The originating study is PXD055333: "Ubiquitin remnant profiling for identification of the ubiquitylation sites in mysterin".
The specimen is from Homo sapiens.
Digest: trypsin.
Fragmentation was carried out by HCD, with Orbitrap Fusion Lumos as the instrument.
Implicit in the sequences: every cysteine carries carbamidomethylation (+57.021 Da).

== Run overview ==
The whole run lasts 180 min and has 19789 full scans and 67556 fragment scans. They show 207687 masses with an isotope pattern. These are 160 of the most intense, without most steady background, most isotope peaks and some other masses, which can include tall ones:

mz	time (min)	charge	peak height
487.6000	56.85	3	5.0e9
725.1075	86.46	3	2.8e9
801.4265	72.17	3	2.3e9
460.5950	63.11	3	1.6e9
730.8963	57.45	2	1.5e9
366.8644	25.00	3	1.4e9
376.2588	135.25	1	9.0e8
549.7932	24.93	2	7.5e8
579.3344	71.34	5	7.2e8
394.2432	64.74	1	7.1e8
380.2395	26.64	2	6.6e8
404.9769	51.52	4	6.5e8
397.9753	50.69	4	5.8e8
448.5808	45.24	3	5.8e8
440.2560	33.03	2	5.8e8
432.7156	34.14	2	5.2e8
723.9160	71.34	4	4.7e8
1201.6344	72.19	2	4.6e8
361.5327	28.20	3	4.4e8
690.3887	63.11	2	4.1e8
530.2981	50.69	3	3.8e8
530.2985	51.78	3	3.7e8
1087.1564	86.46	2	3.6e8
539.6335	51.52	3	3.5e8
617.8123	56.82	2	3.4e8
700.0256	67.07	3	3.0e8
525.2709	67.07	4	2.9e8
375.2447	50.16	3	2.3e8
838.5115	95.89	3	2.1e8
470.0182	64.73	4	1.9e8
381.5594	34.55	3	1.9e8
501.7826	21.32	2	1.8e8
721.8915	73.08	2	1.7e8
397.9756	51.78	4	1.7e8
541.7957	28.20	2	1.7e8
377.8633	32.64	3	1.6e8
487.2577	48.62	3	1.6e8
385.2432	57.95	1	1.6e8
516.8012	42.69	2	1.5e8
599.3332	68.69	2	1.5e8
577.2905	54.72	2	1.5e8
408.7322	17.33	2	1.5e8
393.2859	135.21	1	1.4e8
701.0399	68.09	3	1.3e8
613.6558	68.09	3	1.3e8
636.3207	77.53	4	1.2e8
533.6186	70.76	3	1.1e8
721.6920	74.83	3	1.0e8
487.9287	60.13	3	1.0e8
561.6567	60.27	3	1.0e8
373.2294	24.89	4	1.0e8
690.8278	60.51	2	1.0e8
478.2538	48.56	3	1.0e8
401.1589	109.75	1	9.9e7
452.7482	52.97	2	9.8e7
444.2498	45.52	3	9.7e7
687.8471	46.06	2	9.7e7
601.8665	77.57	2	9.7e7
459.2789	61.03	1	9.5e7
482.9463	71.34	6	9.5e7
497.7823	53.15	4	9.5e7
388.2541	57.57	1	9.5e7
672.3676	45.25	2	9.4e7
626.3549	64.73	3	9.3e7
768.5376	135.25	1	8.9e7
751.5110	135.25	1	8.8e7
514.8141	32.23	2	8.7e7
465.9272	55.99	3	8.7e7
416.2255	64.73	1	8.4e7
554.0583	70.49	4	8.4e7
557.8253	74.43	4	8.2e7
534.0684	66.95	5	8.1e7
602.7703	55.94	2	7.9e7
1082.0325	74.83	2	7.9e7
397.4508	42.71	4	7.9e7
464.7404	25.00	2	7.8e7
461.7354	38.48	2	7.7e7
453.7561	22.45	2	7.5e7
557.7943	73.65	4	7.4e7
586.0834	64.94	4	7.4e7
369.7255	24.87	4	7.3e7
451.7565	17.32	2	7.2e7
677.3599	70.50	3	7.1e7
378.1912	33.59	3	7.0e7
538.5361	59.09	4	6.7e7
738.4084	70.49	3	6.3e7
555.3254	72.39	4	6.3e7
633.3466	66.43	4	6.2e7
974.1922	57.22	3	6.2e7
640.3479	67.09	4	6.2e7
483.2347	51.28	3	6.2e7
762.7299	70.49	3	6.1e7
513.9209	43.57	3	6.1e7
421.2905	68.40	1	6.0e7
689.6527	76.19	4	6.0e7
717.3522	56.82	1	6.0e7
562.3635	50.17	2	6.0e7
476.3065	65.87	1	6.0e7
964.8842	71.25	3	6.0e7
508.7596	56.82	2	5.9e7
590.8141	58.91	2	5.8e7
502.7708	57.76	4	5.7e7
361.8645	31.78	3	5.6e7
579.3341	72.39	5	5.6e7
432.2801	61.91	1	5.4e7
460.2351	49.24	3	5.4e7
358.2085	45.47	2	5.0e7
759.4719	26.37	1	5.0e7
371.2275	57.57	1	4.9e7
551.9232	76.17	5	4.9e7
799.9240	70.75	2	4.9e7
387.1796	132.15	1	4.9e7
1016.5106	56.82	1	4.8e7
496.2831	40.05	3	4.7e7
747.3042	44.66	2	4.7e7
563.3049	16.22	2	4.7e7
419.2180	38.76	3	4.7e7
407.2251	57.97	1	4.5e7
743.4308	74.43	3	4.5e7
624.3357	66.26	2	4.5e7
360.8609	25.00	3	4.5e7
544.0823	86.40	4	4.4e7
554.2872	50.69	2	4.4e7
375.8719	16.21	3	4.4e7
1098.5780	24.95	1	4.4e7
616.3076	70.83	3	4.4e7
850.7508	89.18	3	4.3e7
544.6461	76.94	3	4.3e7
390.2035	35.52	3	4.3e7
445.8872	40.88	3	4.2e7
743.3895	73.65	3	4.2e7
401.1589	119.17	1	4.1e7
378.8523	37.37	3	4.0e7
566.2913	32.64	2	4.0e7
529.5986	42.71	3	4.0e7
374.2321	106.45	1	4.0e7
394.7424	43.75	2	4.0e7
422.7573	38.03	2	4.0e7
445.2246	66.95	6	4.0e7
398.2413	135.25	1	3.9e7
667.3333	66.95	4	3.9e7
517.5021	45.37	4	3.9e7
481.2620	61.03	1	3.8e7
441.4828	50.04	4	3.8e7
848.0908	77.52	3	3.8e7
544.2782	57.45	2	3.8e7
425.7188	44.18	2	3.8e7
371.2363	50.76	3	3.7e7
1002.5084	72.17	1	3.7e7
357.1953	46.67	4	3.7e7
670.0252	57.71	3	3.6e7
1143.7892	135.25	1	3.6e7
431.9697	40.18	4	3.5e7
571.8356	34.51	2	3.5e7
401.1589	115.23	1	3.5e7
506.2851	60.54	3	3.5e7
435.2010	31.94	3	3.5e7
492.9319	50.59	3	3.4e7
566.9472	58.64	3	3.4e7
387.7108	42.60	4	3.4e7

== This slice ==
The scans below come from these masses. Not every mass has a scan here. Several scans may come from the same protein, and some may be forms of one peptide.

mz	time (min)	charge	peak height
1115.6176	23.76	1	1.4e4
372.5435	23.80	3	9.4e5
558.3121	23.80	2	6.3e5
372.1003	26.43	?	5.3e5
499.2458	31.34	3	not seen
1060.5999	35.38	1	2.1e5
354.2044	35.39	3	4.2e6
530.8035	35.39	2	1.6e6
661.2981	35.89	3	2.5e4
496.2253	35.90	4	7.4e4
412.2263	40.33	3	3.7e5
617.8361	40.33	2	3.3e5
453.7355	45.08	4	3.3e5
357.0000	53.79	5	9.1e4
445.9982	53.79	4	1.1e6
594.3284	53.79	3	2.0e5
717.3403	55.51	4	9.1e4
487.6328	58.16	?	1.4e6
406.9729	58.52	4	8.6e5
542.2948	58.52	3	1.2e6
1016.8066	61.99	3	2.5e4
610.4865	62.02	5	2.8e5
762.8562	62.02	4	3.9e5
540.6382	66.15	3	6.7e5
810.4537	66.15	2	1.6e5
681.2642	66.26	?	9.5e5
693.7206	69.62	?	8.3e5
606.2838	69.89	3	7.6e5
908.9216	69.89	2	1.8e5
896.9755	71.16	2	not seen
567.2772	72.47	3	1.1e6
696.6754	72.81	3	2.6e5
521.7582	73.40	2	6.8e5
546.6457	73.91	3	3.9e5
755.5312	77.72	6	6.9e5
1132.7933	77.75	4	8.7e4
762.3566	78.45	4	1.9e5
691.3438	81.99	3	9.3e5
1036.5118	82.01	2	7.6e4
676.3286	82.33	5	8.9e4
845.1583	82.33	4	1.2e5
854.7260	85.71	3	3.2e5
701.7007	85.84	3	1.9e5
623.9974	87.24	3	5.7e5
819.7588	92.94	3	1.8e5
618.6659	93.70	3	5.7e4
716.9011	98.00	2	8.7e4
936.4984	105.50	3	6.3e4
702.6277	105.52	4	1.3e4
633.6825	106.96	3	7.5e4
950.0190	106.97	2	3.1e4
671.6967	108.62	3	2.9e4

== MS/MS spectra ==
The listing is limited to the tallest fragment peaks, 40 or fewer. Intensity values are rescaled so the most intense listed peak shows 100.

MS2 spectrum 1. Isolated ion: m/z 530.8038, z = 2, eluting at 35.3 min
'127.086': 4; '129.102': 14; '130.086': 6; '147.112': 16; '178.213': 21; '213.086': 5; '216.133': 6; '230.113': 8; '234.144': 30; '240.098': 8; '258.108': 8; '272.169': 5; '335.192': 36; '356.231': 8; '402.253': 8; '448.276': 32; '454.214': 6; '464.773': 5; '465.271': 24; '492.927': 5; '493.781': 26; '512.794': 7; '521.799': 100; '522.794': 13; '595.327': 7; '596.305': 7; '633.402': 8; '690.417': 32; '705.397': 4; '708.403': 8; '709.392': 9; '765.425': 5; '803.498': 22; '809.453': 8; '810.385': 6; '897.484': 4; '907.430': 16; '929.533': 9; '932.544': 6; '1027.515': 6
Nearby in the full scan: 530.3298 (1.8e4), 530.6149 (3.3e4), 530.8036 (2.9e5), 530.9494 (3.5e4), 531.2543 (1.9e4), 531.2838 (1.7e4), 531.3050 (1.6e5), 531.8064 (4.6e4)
Rank 1: QEIK(+114.04)ITSK
Chance of being right: 0.99
Matched peaks:
m/z 129.102: y1-18
m/z 130.086: y1-17
m/z 147.112: y1
m/z 216.133: y2-18
m/z 230.113: a2
m/z 234.144: y2
m/z 240.098: b2-18
m/z 258.108: b2
m/z 335.192: y3
m/z 356.231: IK(+114.04) internal
m/z 402.253: y6^2
m/z 448.276: y4
m/z 521.799: precursor-18^2
m/z 596.305: b4-17
m/z 690.417: y5
m/z 708.403: b5-18
m/z 709.392: b5-17
m/z 803.498: y6
m/z 809.453: b6-18
m/z 932.544: y7

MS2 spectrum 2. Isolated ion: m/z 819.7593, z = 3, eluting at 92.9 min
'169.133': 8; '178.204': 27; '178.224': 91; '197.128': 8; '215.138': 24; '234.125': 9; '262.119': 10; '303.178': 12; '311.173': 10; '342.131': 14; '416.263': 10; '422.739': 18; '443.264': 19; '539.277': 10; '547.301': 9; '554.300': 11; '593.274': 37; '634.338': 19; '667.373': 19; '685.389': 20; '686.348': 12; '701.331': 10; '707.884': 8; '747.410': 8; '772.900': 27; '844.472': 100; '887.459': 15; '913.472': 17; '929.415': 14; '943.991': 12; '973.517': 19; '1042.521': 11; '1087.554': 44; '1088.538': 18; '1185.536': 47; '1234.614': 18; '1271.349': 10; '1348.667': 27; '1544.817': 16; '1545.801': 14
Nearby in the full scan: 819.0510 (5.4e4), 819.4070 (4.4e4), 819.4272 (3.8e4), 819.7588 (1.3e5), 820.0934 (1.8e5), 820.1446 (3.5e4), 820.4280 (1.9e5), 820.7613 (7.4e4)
Rank 1: ELSK(+114.04)IPMPVNFNEPLSMLQR
Chance of being right: 0.99
Matched peaks:
m/z 169.133: PV-28 internal
m/z 197.128: PV internal
m/z 215.138: a2
m/z 234.125: NF-28 internal
m/z 262.119: NF internal
m/z 303.178: y2
m/z 311.173: PVN internal
m/z 416.263: y3
m/z 422.739: y7^2
m/z 443.264: LSK(+114.04) internal
m/z 547.301: y4
m/z 554.300: b4-18
m/z 634.338: y5
m/z 667.373: b5-18
m/z 685.389: b5
m/z 701.331: PVNFNE internal
m/z 747.410: y6
m/z 772.900: y13^2
m/z 844.472: y7
m/z 913.472: b7
m/z 973.517: y8
m/z 1087.554: y9
m/z 1234.614: y10
m/z 1348.667: y11

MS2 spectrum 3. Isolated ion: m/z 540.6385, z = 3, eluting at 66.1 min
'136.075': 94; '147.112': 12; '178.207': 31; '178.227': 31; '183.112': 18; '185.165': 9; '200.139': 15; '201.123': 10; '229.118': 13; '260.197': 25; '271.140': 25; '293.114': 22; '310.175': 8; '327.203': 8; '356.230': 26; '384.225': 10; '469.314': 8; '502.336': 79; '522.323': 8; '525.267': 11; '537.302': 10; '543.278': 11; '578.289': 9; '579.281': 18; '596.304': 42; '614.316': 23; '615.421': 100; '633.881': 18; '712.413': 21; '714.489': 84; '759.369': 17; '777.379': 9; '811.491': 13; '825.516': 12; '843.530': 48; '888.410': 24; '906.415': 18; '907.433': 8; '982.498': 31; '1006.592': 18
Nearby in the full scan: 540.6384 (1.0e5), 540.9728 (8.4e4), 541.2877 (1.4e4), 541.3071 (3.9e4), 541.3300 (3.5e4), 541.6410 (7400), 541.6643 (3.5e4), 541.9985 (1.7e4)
Rank 1: QVVESAYEVIK(+114.04)LK
Chance of being right: 0.99
Matched peaks:
m/z 136.075: Y immonium
m/z 147.112: y1
m/z 200.139: a2
m/z 201.123: VE-28 internal
m/z 229.118: VE internal
m/z 260.197: y2
m/z 293.114: YE internal
m/z 310.175: b3-17
m/z 327.203: b3
m/z 356.230: IK(+114.04) internal
m/z 469.314: IK(+114.04)L internal
m/z 502.336: y3
m/z 525.267: b5-18
m/z 543.278: b5
m/z 596.304: b6-18
m/z 614.316: b6
m/z 615.421: y4
m/z 714.489: y5
m/z 759.369: b7-18
m/z 777.379: b7
m/z 825.516: y6-18
m/z 843.530: y6
m/z 888.410: b8-18
m/z 906.415: b8
m/z 1006.592: y7

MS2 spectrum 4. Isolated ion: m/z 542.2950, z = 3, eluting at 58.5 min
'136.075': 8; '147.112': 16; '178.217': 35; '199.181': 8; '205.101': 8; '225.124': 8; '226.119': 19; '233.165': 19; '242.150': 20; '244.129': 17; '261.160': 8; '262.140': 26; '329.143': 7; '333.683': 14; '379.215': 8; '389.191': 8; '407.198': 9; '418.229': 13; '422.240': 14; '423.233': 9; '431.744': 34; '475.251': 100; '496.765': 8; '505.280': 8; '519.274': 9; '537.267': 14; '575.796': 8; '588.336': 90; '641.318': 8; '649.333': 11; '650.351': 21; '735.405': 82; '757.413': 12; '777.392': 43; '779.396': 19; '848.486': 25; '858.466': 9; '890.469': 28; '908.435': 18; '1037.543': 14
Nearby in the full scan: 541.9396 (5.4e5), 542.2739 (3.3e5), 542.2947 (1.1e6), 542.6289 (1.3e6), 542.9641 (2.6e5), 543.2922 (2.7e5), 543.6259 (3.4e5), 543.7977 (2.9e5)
Rank 1: DKYK(+114.04)QIFLGGVDK
Chance of being right: 0.98
Matched peaks:
m/z 136.075: Y immonium
m/z 147.112: y1
m/z 226.119: b2-18
m/z 233.165: IF-28 internal
m/z 242.150: QI internal
m/z 244.129: b2
m/z 261.160: IF internal
m/z 262.140: y2
m/z 329.143: GGVD internal
m/z 407.198: b3
m/z 418.229: y4
m/z 475.251: y5
m/z 519.274: b7^2
m/z 588.336: y6
m/z 649.333: b4
m/z 735.405: y7
m/z 777.392: b5
m/z 848.486: y8
m/z 890.469: b6
m/z 1037.543: b7

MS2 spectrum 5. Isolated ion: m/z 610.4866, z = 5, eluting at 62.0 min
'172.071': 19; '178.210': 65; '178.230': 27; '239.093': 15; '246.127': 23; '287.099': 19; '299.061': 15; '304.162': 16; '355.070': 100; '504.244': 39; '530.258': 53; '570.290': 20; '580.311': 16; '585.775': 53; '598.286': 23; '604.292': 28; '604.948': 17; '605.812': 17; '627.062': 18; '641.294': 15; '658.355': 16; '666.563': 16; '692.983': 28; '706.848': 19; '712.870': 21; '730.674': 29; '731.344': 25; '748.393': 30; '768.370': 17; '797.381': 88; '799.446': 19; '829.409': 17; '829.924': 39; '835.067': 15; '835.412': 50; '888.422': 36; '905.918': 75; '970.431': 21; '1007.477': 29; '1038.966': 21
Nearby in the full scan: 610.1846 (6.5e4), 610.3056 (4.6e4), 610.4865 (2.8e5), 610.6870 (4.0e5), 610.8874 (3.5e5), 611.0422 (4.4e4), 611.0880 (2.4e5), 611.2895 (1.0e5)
Rank 1: NGDVCISILHEPGEDK(+114.04)YGYEKPEER
Chance of being right: 0.99
Matched peaks:
m/z 172.071: b2
m/z 287.099: b3
m/z 304.162: y2
m/z 504.244: y8^2
m/z 530.258: y4
m/z 585.775: y9^2
m/z 641.294: PGEDK(+114.04) internal
m/z 658.355: y5
m/z 692.983: y16^3
m/z 706.848: y10^2
m/z 730.674: y17^3
m/z 768.370: y18^3
m/z 797.381: y19^3
m/z 835.067: y20^3
m/z 888.422: y21^3
m/z 905.918: y14^2
m/z 970.431: y15^2
m/z 1007.477: y8
m/z 1038.966: y16^2

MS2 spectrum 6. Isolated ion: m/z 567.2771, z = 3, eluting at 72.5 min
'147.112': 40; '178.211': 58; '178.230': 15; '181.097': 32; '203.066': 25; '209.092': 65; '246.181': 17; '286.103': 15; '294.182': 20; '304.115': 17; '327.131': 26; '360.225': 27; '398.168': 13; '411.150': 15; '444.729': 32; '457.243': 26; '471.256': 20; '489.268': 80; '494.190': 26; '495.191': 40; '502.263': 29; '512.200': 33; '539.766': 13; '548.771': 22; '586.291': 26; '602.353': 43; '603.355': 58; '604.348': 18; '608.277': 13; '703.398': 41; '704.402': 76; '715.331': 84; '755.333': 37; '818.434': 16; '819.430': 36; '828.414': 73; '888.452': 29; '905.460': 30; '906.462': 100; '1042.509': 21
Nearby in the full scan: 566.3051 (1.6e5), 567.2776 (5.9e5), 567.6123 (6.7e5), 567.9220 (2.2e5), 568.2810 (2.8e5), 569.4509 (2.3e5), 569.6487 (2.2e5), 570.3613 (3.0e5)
Rank 1: ESQAK(+114.04)DVIEEYFK
Chance of being right: 0.99
Matched peaks:
m/z 147.112: y1
m/z 294.182: y2
m/z 327.131: b3-18
m/z 398.168: b4-18
m/z 457.243: y3
m/z 548.771: b9-18^2
m/z 586.291: y4
m/z 715.331: y5
m/z 755.333: b6-18
m/z 828.414: y6
m/z 1042.509: y8

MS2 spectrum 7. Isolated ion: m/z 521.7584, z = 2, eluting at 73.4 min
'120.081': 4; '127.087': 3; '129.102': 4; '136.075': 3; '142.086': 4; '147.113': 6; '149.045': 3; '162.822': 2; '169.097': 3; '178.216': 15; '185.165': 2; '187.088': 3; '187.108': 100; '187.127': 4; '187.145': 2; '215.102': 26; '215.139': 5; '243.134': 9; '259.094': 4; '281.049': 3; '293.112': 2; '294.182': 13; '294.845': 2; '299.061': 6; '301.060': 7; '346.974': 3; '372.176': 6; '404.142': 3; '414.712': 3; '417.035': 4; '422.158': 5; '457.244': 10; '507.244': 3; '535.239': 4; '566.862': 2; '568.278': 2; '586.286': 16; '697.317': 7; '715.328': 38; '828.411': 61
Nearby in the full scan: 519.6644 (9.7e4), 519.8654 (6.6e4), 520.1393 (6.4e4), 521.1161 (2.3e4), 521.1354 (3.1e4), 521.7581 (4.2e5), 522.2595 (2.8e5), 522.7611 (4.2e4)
Against scan 6, the neutral mass is about 657.31 Da lighter. Shared peaks include scan 6's y1, y2, y3, y4, y5 and y6.
Rank 1: DVIEEYFK
Chance of being right: 0.99
Matched peaks:
m/z 120.081: F immonium
m/z 129.102: y1-18
m/z 136.075: Y immonium
m/z 147.113: y1
m/z 187.108: a2
m/z 215.102: b2
m/z 215.139: IE-28 internal
m/z 243.134: IE internal
m/z 259.094: EE internal
m/z 293.112: EY internal
m/z 294.182: y2
m/z 372.176: IEE internal
m/z 404.142: EEY-18 internal
m/z 414.712: y6^2
m/z 422.158: EEY internal
m/z 457.244: y3
m/z 535.239: IEEY internal
m/z 568.278: y4-18
m/z 586.286: y4
m/z 697.317: y5-18
m/z 715.328: y5
m/z 828.411: y6

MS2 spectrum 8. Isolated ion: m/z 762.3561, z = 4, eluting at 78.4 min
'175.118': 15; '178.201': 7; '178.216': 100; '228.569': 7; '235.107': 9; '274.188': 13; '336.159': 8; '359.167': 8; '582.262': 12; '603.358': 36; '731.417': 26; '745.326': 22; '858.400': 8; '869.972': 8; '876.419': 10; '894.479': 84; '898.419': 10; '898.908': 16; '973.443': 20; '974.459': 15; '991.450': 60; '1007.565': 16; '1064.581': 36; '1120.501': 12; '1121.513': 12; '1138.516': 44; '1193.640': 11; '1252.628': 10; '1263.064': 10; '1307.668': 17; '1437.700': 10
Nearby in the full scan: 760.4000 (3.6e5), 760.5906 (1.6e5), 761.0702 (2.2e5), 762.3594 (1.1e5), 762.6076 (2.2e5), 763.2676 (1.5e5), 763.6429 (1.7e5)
Rank 1: EAQRDYLDFLDDEEDQGIYQSK(+114.04)VR
Chance of being right: 0.99
Matched peaks:
m/z 175.118: y1
m/z 274.188: y2
m/z 582.262: b5-18
m/z 603.358: y4
m/z 731.417: y5
m/z 745.326: b6-18
m/z 858.400: b7-18
m/z 876.419: b7
m/z 894.479: y6
m/z 898.419: y14^2
m/z 973.443: b8-18
m/z 991.450: b8
m/z 1007.565: y7
m/z 1064.581: y8
m/z 1120.501: b9-18
m/z 1121.513: b9-18 iso1
m/z 1138.516: b9
m/z 1307.668: y10

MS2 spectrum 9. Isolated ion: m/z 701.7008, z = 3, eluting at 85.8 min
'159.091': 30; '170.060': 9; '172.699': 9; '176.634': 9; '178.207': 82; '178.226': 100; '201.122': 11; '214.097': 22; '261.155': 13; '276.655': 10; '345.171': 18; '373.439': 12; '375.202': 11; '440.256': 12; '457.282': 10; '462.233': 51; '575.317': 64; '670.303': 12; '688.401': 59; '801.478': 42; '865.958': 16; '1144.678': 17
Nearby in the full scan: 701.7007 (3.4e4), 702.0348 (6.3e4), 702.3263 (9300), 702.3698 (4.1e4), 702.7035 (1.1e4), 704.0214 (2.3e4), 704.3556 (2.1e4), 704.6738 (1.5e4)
Rank 1: WWEQTDLTK(+114.04)LIISNNK
Chance of being right: 0.99
Matched peaks:
m/z 159.091: W immonium
m/z 201.122: IS internal
m/z 261.155: y2
m/z 345.171: a2
m/z 375.202: y3
m/z 462.233: y4
m/z 575.317: y5
m/z 688.401: y6
m/z 801.478: y7
m/z 865.958: y14^2
m/z 1144.678: y9

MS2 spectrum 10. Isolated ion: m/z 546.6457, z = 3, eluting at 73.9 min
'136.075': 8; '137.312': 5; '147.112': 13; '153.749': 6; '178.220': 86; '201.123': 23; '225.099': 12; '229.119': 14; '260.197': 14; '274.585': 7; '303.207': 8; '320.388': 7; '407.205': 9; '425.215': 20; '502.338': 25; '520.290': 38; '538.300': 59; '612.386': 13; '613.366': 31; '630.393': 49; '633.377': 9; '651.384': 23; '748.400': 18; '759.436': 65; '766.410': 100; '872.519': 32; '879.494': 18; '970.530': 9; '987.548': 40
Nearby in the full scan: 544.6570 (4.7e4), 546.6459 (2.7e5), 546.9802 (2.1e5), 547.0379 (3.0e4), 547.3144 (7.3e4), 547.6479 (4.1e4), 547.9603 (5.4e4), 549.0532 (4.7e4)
Rank 1: HSLSLLDLEQK(+114.04)LK
Chance of being right: 0.99
Matched peaks:
m/z 147.112: y1
m/z 201.123: SL internal
m/z 225.099: b2
m/z 229.119: LD internal
m/z 260.197: y2
m/z 407.205: b4-18
m/z 425.215: b4
m/z 502.338: y3
m/z 520.290: b5-18
m/z 538.300: b5
m/z 612.386: y4-18
m/z 613.366: y4-17
m/z 630.393: y4
m/z 633.377: b6-18
m/z 651.384: b6
m/z 748.400: b7-18
m/z 759.436: y5
m/z 766.410: b7
m/z 872.519: y6
m/z 879.494: b8
m/z 970.530: y7-17
m/z 987.548: y7

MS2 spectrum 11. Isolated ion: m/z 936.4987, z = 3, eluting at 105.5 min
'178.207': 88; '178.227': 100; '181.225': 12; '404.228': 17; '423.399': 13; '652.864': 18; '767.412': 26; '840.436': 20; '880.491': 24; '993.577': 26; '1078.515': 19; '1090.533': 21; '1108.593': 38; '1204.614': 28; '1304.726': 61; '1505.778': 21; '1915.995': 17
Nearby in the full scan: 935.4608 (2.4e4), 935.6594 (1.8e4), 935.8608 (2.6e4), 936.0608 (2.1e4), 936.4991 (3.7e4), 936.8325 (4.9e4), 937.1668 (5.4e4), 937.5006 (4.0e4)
Rank 1: YSPNCK(+114.04)LLIVSNPVDILTYVAWK
Chance of being right: 0.90
Matched peaks:
m/z 404.228: y3
m/z 652.864: y11^2
m/z 767.412: y6
m/z 840.436: PNCK(+114.04)LL internal
m/z 880.491: y7
m/z 993.577: y8
m/z 1090.533: b8
m/z 1108.593: y9
m/z 1304.726: y11
m/z 1505.778: y13

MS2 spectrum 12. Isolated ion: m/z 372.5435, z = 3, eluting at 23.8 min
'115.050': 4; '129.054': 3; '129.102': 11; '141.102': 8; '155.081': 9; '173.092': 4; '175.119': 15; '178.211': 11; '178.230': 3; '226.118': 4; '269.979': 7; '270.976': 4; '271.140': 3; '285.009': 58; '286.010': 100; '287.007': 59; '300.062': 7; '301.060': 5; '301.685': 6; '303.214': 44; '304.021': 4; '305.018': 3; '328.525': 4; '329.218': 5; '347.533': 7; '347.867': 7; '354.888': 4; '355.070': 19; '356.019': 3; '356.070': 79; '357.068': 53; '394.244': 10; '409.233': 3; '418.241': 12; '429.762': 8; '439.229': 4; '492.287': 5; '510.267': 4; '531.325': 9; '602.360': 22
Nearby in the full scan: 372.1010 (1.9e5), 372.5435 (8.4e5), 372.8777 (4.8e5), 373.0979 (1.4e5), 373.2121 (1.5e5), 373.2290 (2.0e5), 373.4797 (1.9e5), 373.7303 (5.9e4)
Rank 1: EAAK(+114.04)ALDKR
Chance of being right: 0.99
Matched peaks:
m/z 173.092: a2
m/z 175.119: y1
m/z 301.685: y5^2
m/z 303.214: y2
m/z 418.241: y3
m/z 531.325: y4
m/z 602.360: y5

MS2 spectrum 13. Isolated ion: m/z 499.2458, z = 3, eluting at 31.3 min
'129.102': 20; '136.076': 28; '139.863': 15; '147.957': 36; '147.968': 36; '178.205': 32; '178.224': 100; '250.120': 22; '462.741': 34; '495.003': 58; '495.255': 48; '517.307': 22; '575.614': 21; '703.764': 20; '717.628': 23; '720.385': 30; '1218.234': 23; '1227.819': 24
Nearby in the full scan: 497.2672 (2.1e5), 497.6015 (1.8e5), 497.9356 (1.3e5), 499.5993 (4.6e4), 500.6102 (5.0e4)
Rank 1: unidentified

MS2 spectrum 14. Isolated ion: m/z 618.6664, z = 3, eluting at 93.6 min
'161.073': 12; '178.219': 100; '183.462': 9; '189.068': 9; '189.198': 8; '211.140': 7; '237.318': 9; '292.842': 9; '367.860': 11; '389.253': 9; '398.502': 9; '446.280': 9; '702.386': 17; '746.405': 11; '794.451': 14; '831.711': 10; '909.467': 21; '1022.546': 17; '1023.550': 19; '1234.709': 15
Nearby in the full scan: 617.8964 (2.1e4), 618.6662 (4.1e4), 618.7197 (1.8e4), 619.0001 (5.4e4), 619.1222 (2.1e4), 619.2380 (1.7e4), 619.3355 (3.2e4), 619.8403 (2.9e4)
Rank 1: GMGGAFVLVLYDEIK(+114.04)K
Chance of being right: 0.45
Other possibilities: GMGGAFVLVLYDELK(+114.04)K 0.45
Matched peaks for the leading candidate:
m/z 161.073: a2
m/z 189.068: b2
m/z 389.253: y2
m/z 746.405: y5
m/z 909.467: y6
m/z 1022.546: y7
m/z 1023.550: y7 iso1
m/z 1234.709: y9

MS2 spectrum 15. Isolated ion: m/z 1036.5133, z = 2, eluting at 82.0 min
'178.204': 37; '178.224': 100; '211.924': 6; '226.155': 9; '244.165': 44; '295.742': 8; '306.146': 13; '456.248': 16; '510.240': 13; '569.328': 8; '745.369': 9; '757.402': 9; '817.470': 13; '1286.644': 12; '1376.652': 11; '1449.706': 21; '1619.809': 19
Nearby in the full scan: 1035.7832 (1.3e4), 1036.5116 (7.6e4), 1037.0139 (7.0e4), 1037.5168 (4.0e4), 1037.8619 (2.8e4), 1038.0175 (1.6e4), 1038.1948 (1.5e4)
Rank 1: AAYFGIYDTAK(+114.04)GMLPDPK
Chance of being right: 0.99
Matched peaks:
m/z 226.155: y2-18
m/z 244.165: y2
m/z 306.146: b3
m/z 456.248: y4
m/z 510.240: b5
m/z 569.328: y5
m/z 757.402: y7
m/z 1286.644: y11
m/z 1449.706: y12
m/z 1619.809: y14

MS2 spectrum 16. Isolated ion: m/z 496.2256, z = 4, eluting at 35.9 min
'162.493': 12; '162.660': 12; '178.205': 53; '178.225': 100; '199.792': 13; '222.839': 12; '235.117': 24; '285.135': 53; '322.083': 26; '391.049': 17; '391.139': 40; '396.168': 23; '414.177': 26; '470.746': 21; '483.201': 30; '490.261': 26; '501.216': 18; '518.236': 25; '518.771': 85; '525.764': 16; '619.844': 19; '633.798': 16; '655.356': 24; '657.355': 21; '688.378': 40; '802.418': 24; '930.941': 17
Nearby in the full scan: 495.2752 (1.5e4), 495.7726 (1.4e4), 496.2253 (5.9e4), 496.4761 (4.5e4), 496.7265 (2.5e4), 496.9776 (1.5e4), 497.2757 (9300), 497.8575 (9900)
Rank 1: HFESQSDDPHFHEK(+114.04)K
Chance of being right: 0.98
Matched peaks:
m/z 285.135: b2
m/z 396.168: b3-18
m/z 414.177: b3
m/z 483.201: b4-18
m/z 501.216: b4
m/z 518.771: y7^2
m/z 633.798: y9^2
m/z 655.356: y4
m/z 802.418: y5

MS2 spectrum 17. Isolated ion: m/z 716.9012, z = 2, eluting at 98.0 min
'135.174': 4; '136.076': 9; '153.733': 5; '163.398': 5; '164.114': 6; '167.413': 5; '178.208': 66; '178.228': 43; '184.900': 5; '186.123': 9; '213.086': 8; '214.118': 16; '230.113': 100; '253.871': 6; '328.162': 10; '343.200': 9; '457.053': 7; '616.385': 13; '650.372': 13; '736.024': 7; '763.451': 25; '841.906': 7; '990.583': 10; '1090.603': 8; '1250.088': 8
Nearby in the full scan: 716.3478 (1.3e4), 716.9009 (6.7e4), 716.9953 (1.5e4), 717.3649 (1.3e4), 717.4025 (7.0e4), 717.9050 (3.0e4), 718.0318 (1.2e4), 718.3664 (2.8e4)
Rank 1: NVNIFK(+114.04)FIIPN
Chance of being right: 0.75
Matched peaks:
m/z 186.123: a2
m/z 213.086: y2-17
m/z 214.118: b2
m/z 230.113: y2
m/z 328.162: b3
m/z 343.200: y3
m/z 616.385: K(+114.04)FII internal
m/z 1090.603: b8

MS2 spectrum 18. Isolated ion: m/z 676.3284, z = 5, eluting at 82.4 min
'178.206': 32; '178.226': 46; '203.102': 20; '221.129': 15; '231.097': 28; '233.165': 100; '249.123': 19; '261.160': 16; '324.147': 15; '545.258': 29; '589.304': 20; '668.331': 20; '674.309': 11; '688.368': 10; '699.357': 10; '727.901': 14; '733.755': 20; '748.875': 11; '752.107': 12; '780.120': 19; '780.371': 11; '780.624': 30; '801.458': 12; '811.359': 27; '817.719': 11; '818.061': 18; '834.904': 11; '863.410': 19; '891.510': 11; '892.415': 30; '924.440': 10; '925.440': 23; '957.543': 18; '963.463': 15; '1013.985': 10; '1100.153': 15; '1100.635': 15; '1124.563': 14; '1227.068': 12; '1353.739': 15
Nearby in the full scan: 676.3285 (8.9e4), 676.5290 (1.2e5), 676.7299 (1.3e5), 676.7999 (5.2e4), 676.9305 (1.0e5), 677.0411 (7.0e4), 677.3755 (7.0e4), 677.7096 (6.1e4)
Rank 1: FITEIWHPNVDK(+114.04)N(+0.98)GDVCISILHEPGEDK
Chance of being right: 0.90
Matched peaks:
m/z 203.102: TE-28 internal
m/z 231.097: TE internal
m/z 233.165: a2
m/z 261.160: b2
m/z 324.147: WH internal
m/z 545.258: y5
m/z 668.331: b11-17^2
m/z 674.309: y6
m/z 748.875: y13^2
m/z 811.359: y7
m/z 817.719: y21^3
m/z 818.061: y21^3 iso1
m/z 834.904: y15^2
m/z 863.410: y22^3
m/z 892.415: y16^2
m/z 924.440: y8
m/z 925.440: y23^3
m/z 1124.563: y10

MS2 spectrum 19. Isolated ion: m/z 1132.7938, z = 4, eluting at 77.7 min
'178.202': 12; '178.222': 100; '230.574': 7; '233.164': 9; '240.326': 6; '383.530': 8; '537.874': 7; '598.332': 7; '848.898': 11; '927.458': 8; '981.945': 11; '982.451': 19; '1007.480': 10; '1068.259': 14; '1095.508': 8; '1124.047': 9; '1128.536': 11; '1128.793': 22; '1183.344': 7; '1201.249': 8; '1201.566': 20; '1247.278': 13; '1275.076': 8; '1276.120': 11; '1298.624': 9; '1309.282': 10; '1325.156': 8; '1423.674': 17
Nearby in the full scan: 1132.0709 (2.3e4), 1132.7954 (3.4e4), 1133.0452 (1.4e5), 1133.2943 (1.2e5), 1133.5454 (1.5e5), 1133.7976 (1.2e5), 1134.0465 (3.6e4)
Rank 1: FITEIWHPNVDK(+114.04)NGDVCISILHEPGEDKYGYEKPEER
Chance of being right: 0.55
Matched peaks:
m/z 233.164: a2
m/z 848.898: y14^2
m/z 927.458: b7
m/z 981.945: y16^2
m/z 982.451: y16^2 iso1
m/z 1007.480: y8
m/z 1128.536: precursor-17^4
m/z 1128.793: precursor-17^4 iso1
m/z 1201.249: y30^3
m/z 1298.624: y10

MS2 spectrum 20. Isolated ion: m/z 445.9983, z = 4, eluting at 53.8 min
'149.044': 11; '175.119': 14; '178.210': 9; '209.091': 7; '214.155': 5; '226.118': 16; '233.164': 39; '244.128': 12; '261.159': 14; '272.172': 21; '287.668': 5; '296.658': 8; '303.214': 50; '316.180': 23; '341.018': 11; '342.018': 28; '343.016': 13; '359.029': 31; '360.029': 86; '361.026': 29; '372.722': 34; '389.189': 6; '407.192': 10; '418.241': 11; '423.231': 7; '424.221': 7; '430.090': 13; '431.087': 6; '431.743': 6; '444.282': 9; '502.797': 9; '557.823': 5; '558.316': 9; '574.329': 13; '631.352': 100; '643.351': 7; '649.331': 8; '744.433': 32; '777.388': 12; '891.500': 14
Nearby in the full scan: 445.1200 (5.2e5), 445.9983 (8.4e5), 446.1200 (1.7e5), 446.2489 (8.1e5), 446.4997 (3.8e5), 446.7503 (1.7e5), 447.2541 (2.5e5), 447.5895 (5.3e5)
Relative to scan 4, this peptide measures about 156.10 Da heavier. Shared peaks include scan 4's b2, b3, b4 and b5. Shifted by that mass: scan 4's y1 to 303.214 (y2 here), y2 to 418.241 (y3 here), y4 to 574.329 (y5 here), y5 to 631.352 (y6 here), y6 to 744.433 (y7 here).
Rank 1: DKYK(+114.04)QIFLGGVDKR
Chance of being right: 0.99
Matched peaks:
m/z 175.119: y1
m/z 226.118: b2-18
m/z 233.164: IF-28 internal
m/z 244.128: b2
m/z 261.159: IF internal
m/z 287.668: y5^2
m/z 303.214: y2
m/z 316.180: y6^2
m/z 372.722: y7^2
m/z 407.192: b3
m/z 418.241: y3
m/z 502.797: y9^2
m/z 557.823: y10-18^2
m/z 558.316: y10-17^2
m/z 574.329: y5
m/z 631.352: y6
m/z 649.331: b4
m/z 744.433: y7
m/z 777.388: b5
m/z 891.500: y8

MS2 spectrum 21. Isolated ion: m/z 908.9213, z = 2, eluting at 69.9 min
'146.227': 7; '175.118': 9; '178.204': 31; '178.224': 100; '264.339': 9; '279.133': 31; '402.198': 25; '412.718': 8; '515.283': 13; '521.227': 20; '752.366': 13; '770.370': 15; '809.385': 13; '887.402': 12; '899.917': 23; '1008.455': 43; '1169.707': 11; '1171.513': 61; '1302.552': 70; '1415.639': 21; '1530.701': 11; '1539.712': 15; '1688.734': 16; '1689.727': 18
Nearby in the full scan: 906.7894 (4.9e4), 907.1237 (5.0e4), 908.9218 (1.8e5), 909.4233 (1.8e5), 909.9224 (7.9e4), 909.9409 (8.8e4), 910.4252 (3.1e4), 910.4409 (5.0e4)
Rank 1: KGTDIMYTGTLDCWR
Chance of being right: 0.99
Matched peaks:
m/z 175.118: y1
m/z 402.198: b4
m/z 515.283: b5
m/z 521.227: y3
m/z 809.385: b7
m/z 899.917: precursor-18^2
m/z 1008.455: y8
m/z 1171.513: y9
m/z 1302.552: y10
m/z 1415.639: y11
m/z 1688.734: y14
m/z 1689.727: y14 iso1

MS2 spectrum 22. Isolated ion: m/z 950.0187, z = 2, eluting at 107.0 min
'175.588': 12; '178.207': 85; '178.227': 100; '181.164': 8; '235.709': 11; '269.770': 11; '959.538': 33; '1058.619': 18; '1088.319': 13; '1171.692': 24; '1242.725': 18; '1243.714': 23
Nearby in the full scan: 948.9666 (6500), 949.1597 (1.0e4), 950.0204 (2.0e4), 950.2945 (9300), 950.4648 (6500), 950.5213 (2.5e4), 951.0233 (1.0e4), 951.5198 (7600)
Rank 1: DLADELALVDVIEDKLK
Chance of being right: 0.90
Matched peaks:
m/z 959.538: y8
m/z 1058.619: y9
m/z 1171.692: y10
m/z 1242.725: y11

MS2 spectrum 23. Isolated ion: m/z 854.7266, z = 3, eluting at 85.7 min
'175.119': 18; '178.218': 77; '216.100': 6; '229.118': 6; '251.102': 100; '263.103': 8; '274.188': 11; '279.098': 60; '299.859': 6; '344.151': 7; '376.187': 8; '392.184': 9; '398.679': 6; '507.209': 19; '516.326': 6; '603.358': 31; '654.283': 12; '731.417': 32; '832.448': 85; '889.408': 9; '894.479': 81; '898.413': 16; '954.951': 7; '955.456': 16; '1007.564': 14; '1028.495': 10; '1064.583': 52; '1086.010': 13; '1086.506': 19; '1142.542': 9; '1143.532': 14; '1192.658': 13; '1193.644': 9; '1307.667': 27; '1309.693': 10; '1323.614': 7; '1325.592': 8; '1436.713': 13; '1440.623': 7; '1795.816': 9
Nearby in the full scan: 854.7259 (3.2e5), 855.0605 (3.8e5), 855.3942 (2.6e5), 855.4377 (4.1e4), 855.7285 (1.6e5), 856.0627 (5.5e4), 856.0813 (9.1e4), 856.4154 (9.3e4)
Relative to scan 8, the neutral mass is about 484.24 Da lighter. Shared peaks include that scan's y2, y4, y5, y6, y7, y8, y10 and y14^2. Moved by the same mass: that scan's b7 to 392.184 (b3 here), b8 to 507.209 (b4 here), b9 to 654.283 (b5 here).
Rank 1: DYLDFLDDEEDQGIYQSK(+114.04)VR
Chance of being right: 0.99
Matched peaks:
m/z 175.119: y1
m/z 216.100: QS internal
m/z 229.118: LD internal
m/z 251.102: a2
m/z 263.103: DF internal
m/z 274.188: y2
m/z 279.098: b2
m/z 376.187: LDF internal
m/z 392.184: b3
m/z 507.209: b4
m/z 516.326: y3
m/z 603.358: y4
m/z 654.283: b5
m/z 731.417: y5
m/z 889.408: y14-18^2
m/z 894.479: y6
m/z 898.413: y14^2
m/z 954.951: y15^2
m/z 1007.564: y7
m/z 1028.495: y16^2
m/z 1064.583: y8
m/z 1086.010: y17^2
m/z 1086.506: y17^2 iso1
m/z 1142.542: y18^2
m/z 1192.658: y9
m/z 1307.667: y10
m/z 1436.713: y11
m/z 1795.816: y14

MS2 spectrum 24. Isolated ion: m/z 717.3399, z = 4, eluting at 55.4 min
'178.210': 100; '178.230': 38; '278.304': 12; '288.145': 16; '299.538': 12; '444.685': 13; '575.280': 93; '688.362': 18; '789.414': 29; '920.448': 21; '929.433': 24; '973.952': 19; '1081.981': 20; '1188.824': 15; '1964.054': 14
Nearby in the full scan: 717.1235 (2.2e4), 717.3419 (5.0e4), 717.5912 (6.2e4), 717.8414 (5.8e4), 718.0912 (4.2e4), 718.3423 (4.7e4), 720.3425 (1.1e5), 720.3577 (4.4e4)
Rank 1: SKIK(+114.04)DDGPSQSESATETAMTLPSESR
Chance of being right: 0.30
Other possibilities: SK(+114.04)IKDDGPSQSESATETAMTLPSESR 0.30
Matched peaks for the leading candidate:
m/z 288.145: y5^2
m/z 575.280: y5
m/z 688.362: y6
m/z 789.414: y7
m/z 920.448: y8
m/z 929.433: b17-18^2
m/z 973.952: b18^2
m/z 1081.981: y21-18^2

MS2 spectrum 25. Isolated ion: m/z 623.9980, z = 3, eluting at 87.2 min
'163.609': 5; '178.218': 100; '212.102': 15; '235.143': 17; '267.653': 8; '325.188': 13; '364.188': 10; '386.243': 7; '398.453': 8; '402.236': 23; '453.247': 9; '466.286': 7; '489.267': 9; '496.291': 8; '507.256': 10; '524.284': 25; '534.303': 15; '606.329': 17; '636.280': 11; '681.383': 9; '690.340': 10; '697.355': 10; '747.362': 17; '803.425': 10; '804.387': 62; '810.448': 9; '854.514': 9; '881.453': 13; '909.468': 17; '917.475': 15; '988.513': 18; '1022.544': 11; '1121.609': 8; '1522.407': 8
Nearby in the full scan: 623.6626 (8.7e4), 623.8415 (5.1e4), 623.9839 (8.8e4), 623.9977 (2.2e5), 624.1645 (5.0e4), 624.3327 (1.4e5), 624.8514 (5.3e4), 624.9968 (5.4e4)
Rank 1: GM(+15.99)GGAFVLVLYDEIK(+114.04)K
Chance of being right: 0.35
Other possibilities: GM(+15.99)GGAFVLVLYDELK(+114.04)K 0.35; GM(+15.99)GGAFVLVLYDEIKK(+114.04) 0.20
Matched peaks for the leading candidate:
m/z 636.280: b7
m/z 909.468: y6
m/z 1022.544: y7
m/z 1121.609: y8

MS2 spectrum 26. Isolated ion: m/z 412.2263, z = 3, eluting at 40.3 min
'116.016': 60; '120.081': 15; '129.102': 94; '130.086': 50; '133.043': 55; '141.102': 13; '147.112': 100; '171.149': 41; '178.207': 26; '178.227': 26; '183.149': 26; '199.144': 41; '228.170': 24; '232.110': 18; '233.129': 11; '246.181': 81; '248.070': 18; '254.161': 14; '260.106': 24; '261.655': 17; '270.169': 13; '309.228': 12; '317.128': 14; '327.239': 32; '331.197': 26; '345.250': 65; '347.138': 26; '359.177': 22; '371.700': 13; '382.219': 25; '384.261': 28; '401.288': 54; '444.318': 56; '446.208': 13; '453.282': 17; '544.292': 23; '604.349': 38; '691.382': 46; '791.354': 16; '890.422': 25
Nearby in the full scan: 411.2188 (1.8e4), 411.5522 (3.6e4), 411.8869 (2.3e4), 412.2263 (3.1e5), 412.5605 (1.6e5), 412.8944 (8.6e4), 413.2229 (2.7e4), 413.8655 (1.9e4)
Rank 1: KVVGCSCVVVK
Chance of being right: 0.99
Matched peaks:
m/z 129.102: y1-18
m/z 130.086: y1-17
m/z 133.043: C(cam) immonium
m/z 147.112: y1
m/z 171.149: VV-28 internal
m/z 199.144: VV internal
m/z 228.170: b2
m/z 232.110: CV-28 internal
m/z 246.181: y2
m/z 248.070: CS internal
m/z 260.106: CV internal
m/z 309.228: b3-18
m/z 317.128: VGC internal
m/z 327.239: b3
m/z 345.250: y3
m/z 347.138: SCV internal
m/z 359.177: CVV internal
m/z 384.261: b4
m/z 444.318: y4
m/z 446.208: y8-17^2
m/z 544.292: b5
m/z 604.349: y5
m/z 691.382: y6
m/z 791.354: b7
m/z 890.422: b8

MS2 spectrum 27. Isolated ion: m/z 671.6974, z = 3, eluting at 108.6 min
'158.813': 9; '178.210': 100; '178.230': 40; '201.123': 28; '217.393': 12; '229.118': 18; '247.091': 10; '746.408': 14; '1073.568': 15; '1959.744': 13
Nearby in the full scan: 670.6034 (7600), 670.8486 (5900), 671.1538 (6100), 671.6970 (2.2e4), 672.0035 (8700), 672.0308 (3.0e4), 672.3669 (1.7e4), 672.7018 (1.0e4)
Rank 1: DLADELALVDVIEDK(+114.04)LK
Chance of being right: 0.55
Matched peaks:
m/z 201.123: a2
m/z 229.118: b2
m/z 746.408: y5
m/z 1073.568: y8

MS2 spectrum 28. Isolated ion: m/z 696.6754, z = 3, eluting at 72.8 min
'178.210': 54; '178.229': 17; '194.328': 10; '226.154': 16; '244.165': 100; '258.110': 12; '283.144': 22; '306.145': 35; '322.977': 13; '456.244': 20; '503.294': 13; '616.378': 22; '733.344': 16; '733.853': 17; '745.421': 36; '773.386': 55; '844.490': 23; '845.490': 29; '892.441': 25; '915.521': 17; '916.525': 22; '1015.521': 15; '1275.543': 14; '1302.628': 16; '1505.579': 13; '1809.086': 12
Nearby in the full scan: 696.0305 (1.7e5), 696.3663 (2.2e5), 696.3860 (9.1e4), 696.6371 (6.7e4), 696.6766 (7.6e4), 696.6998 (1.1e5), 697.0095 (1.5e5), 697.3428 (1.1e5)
Compared with scan 15, this peptide measures about 15.99 Da heavier. Recurring here: scan 15's b3, y2 and y4. Moved by the same mass: scan 15's y7 to 773.386, y11 to 1302.628.
Rank 1: AAYFGIYDTAK(+114.04)GM(+15.99)LPDPK
Chance of being right: 0.90
Matched peaks:
m/z 226.154: y2-18
m/z 244.165: y2
m/z 306.145: b3
m/z 456.244: y4
m/z 733.344: y12^2
m/z 773.386: y7
m/z 1015.521: y8
m/z 1302.628: y11

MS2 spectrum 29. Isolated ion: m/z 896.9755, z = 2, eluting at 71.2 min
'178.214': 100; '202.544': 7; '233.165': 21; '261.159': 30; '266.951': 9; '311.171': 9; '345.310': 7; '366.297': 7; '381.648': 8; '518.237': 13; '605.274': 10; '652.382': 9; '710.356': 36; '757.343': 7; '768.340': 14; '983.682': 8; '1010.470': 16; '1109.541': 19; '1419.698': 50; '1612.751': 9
Rank 1: FIIPNVVK(+114.04)YSPNCK
Chance of being right: 0.99
Matched peaks:
m/z 233.165: a2
m/z 261.159: b2
m/z 311.171: PNV internal
m/z 518.237: y4
m/z 605.274: y5
m/z 652.382: PNVVK(+114.04) internal
m/z 710.356: y11^2
m/z 768.340: y6
m/z 1010.470: y7
m/z 1109.541: y8
m/z 1419.698: y11

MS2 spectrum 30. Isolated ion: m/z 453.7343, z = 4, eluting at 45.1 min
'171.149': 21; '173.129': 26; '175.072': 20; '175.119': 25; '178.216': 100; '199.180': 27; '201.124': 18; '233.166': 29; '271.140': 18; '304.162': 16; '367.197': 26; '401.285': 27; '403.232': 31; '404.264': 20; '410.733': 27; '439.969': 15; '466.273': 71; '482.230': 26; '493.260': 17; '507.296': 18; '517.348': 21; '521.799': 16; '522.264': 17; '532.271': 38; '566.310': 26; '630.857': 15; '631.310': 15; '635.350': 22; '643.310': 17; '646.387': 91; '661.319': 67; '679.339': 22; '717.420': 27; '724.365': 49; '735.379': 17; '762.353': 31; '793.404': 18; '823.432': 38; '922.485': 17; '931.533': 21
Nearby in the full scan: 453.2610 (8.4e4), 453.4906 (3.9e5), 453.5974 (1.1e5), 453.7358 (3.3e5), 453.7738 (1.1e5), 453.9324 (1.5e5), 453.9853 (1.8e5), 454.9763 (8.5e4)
Against scan 26, the neutral mass is about 577.25 Da heavier. Moved by the same mass: scan 26's y1 to 724.365 (y5 here), y2 to 823.432 (y6 here), y3 to 922.485 (y7 here).
Rank 1: KVVGCSCVVVK(+114.04)DYGK
Chance of being right: 0.90
Matched peaks:
m/z 367.197: y3
m/z 482.230: y4
m/z 724.365: y5
m/z 823.432: y6
m/z 922.485: y7

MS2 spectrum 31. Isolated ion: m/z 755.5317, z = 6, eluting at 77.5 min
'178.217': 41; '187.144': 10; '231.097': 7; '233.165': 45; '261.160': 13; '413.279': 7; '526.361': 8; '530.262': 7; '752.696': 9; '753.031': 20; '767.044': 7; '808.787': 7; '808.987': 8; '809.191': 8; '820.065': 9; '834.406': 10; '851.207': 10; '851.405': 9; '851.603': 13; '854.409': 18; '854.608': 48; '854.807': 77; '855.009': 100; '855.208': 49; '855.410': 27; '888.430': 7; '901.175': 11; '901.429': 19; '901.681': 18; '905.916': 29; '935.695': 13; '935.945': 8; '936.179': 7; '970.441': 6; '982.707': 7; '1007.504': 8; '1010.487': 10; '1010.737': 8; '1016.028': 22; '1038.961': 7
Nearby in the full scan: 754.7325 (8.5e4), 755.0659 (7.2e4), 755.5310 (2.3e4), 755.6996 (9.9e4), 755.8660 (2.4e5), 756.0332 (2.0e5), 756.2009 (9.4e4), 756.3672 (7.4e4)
Relative to scan 5, the neutral mass is about 1479.75 Da heavier. The peaks in common include that scan's y4, y14^2, y15^2, y16^2 and y21^3.
Rank 1: FITEIWHPNVDKNGDVCISILHEPGEDKYGYEK(+114.04)PEER
Chance of being right: 0.50
Other possibilities: FITEIWHPNVDKNGDVCISILHEPGEDK(+114.04)YGYEKPEER 0.05
Matched peaks for the leading candidate:
m/z 233.165: a2
m/z 261.160: b2
m/z 530.262: y4
m/z 752.696: precursor-17^6
m/z 888.430: y21^3
m/z 901.429: y6
m/z 905.916: y14^2
m/z 970.441: y15^2
m/z 1038.961: y16^2

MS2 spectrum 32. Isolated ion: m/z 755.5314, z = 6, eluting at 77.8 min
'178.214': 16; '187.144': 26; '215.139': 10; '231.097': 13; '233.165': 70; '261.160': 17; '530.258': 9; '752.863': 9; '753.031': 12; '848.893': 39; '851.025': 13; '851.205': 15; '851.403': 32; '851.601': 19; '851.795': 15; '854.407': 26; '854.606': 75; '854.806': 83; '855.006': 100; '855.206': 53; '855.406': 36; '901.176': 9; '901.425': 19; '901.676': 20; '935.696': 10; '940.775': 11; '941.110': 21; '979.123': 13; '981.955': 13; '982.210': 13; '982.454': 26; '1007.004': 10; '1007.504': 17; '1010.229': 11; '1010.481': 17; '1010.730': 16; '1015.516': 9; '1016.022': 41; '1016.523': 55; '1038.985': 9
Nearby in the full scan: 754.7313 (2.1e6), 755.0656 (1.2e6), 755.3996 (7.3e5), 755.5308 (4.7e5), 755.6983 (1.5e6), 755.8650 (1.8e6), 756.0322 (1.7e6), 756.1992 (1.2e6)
Rank 1: FITEIWHPNVDK(+114.04)NGDVCISILHEPGEDKYGYEKPEER
Chance of being right: 0.60
Matched peaks:
m/z 233.165: a2
m/z 261.160: b2
m/z 530.258: y4
m/z 848.893: y14^2
m/z 940.775: y24^3
m/z 941.110: y24^3 iso1

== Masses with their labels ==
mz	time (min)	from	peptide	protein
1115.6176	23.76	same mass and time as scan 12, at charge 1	EAAK(+114.04)ALDKR	RPS12
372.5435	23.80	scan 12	EAAK(+114.04)ALDKR	RPS12
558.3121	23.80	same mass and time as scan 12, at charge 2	EAAK(+114.04)ALDKR	RPS12
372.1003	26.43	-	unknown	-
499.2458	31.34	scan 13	unknown	-
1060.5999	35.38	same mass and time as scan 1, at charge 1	QEIK(+114.04)ITSK	OSBP
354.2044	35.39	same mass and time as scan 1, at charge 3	QEIK(+114.04)ITSK	OSBP
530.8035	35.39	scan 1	QEIK(+114.04)ITSK	OSBP
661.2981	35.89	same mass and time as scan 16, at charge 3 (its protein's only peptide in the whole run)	HFESQSDDPHFHEK(+114.04)K	CASP7 (rests on one peptide)
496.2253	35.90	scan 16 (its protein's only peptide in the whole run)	HFESQSDDPHFHEK(+114.04)K	CASP7 (rests on one peptide)
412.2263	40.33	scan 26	KVVGCSCVVVK	RPS12
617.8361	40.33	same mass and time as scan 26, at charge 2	KVVGCSCVVVK	RPS12
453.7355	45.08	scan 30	KVVGCSCVVVK(+114.04)DYGK	RPS12
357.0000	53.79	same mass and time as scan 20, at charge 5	DKYK(+114.04)QIFLGGVDKR	SLC25A5
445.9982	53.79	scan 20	DKYK(+114.04)QIFLGGVDKR	SLC25A5
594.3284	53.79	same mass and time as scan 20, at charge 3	DKYK(+114.04)QIFLGGVDKR	SLC25A5
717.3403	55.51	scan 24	SKIK(+114.04)DDGPSQSESATETAMTLPSESR (only a guess)	LRRC40, if the peptide is right
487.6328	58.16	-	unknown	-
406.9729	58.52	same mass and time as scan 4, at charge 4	DKYK(+114.04)QIFLGGVDK	SLC25A5 (or a close relative)
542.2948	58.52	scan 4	DKYK(+114.04)QIFLGGVDK	SLC25A5 (or a close relative)
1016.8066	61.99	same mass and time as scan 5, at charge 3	NGDVCISILHEPGEDK(+114.04)YGYEKPEER	UBE2G1
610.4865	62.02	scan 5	NGDVCISILHEPGEDK(+114.04)YGYEKPEER	UBE2G1
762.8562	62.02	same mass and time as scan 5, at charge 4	NGDVCISILHEPGEDK(+114.04)YGYEKPEER	UBE2G1
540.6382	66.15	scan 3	QVVESAYEVIK(+114.04)LK	LDHA
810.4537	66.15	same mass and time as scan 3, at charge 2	QVVESAYEVIK(+114.04)LK	LDHA
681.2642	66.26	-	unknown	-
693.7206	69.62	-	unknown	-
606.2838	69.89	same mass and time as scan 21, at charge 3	KGTDIMYTGTLDCWR	SLC25A5
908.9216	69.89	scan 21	KGTDIMYTGTLDCWR	SLC25A5
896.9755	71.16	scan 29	FIIPNVVK(+114.04)YSPNCK	LDHA
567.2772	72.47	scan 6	ESQAK(+114.04)DVIEEYFK	RPS12
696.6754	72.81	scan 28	AAYFGIYDTAK(+114.04)GM(+15.99)LPDPK	SLC25A5
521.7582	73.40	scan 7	DVIEEYFK	RPS12
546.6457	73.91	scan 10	HSLSLLDLEQK(+114.04)LK	PEX3
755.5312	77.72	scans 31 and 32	FITEIWHPNVDK(+114.04)NGDVCISILHEPGEDKYGYEKPEER (uncertain)	UBE2G1, if the peptide is right
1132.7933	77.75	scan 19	FITEIWHPNVDK(+114.04)NGDVCISILHEPGEDKYGYEKPEER (uncertain)	UBE2G1, if the peptide is right
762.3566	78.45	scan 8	EAQRDYLDFLDDEEDQGIYQSK(+114.04)VR	MCM3
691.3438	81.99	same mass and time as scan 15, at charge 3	AAYFGIYDTAK(+114.04)GMLPDPK	SLC25A5
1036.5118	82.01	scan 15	AAYFGIYDTAK(+114.04)GMLPDPK	SLC25A5
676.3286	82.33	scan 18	FITEIWHPNVDK(+114.04)N(+0.98)GDVCISILHEPGEDK	UBE2G1
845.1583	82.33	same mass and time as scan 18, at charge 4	FITEIWHPNVDK(+114.04)N(+0.98)GDVCISILHEPGEDK	UBE2G1
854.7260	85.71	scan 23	DYLDFLDDEEDQGIYQSK(+114.04)VR	MCM3
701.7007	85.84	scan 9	WWEQTDLTK(+114.04)LIISNNK	LRRC40
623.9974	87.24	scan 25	GM(+15.99)GGAFVLVLYDEIK(+114.04)K (site uncertain)	SLC25A5 (or a close relative)
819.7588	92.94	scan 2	ELSK(+114.04)IPMPVNFNEPLSMLQR	OSBP
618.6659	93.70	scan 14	GMGGAFVLVLYDEIK(+114.04)K (I or L uncertain)	SLC25A5 (or a close relative)
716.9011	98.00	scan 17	NVNIFK(+114.04)FIIPN (uncertain)	LDHA, if the peptide is right
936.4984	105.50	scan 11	YSPNCK(+114.04)LLIVSNPVDILTYVAWK	LDHA
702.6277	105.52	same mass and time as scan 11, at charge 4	YSPNCK(+114.04)LLIVSNPVDILTYVAWK	LDHA
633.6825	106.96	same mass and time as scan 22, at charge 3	DLADELALVDVIEDKLK	LDHA
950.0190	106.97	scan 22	DLADELALVDVIEDKLK	LDHA
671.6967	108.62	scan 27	DLADELALVDVIEDK(+114.04)LK (uncertain)	LDHA, if the peptide is right

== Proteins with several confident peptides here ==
- Scans 1 and 2: 2 peptides of Oxysterol-binding protein 1 (OSBP, P22059). These scans cover residues 430-449 and 541-548 of its 807 residues.
- Scans 3, 11, 22 and 29: 4 peptides of L-lactate dehydrogenase A chain (LDHA, P00338). These scans cover residues 43-59, 119-149 and 233-245 of its 332 residues. Scans 17 and 27 may belong here too.
- Scans 4, 14, 15, 20, 21, 25 and 28: 5 peptides of ADP/ATP translocase 2 (SLC25A5, P05141). These scans cover residues 93-106, 189-206, 245-259 and 281-296 of its 298 residues. 2 of the peptides could also come from a close relative.
- Scans 5 and 18: 2 peptides of Ubiquitin-conjugating enzyme E2 G1 (UBE2G1, P62253). These scans cover residues 74-110 of its 170 residues. Scans 19, 31 and 32 may belong here too.
- Scans 6, 7, 12, 26 and 30: 5 peptides of Small ribosomal subunit protein eS12 (RPS12, P25398). These scans cover residues 37-45 and 102-129 of its 132 residues.
- Scans 8 and 23: 2 peptides of DNA replication licensing factor MCM3 (MCM3, P25205). These scans cover residues 14-37 of its 808 residues.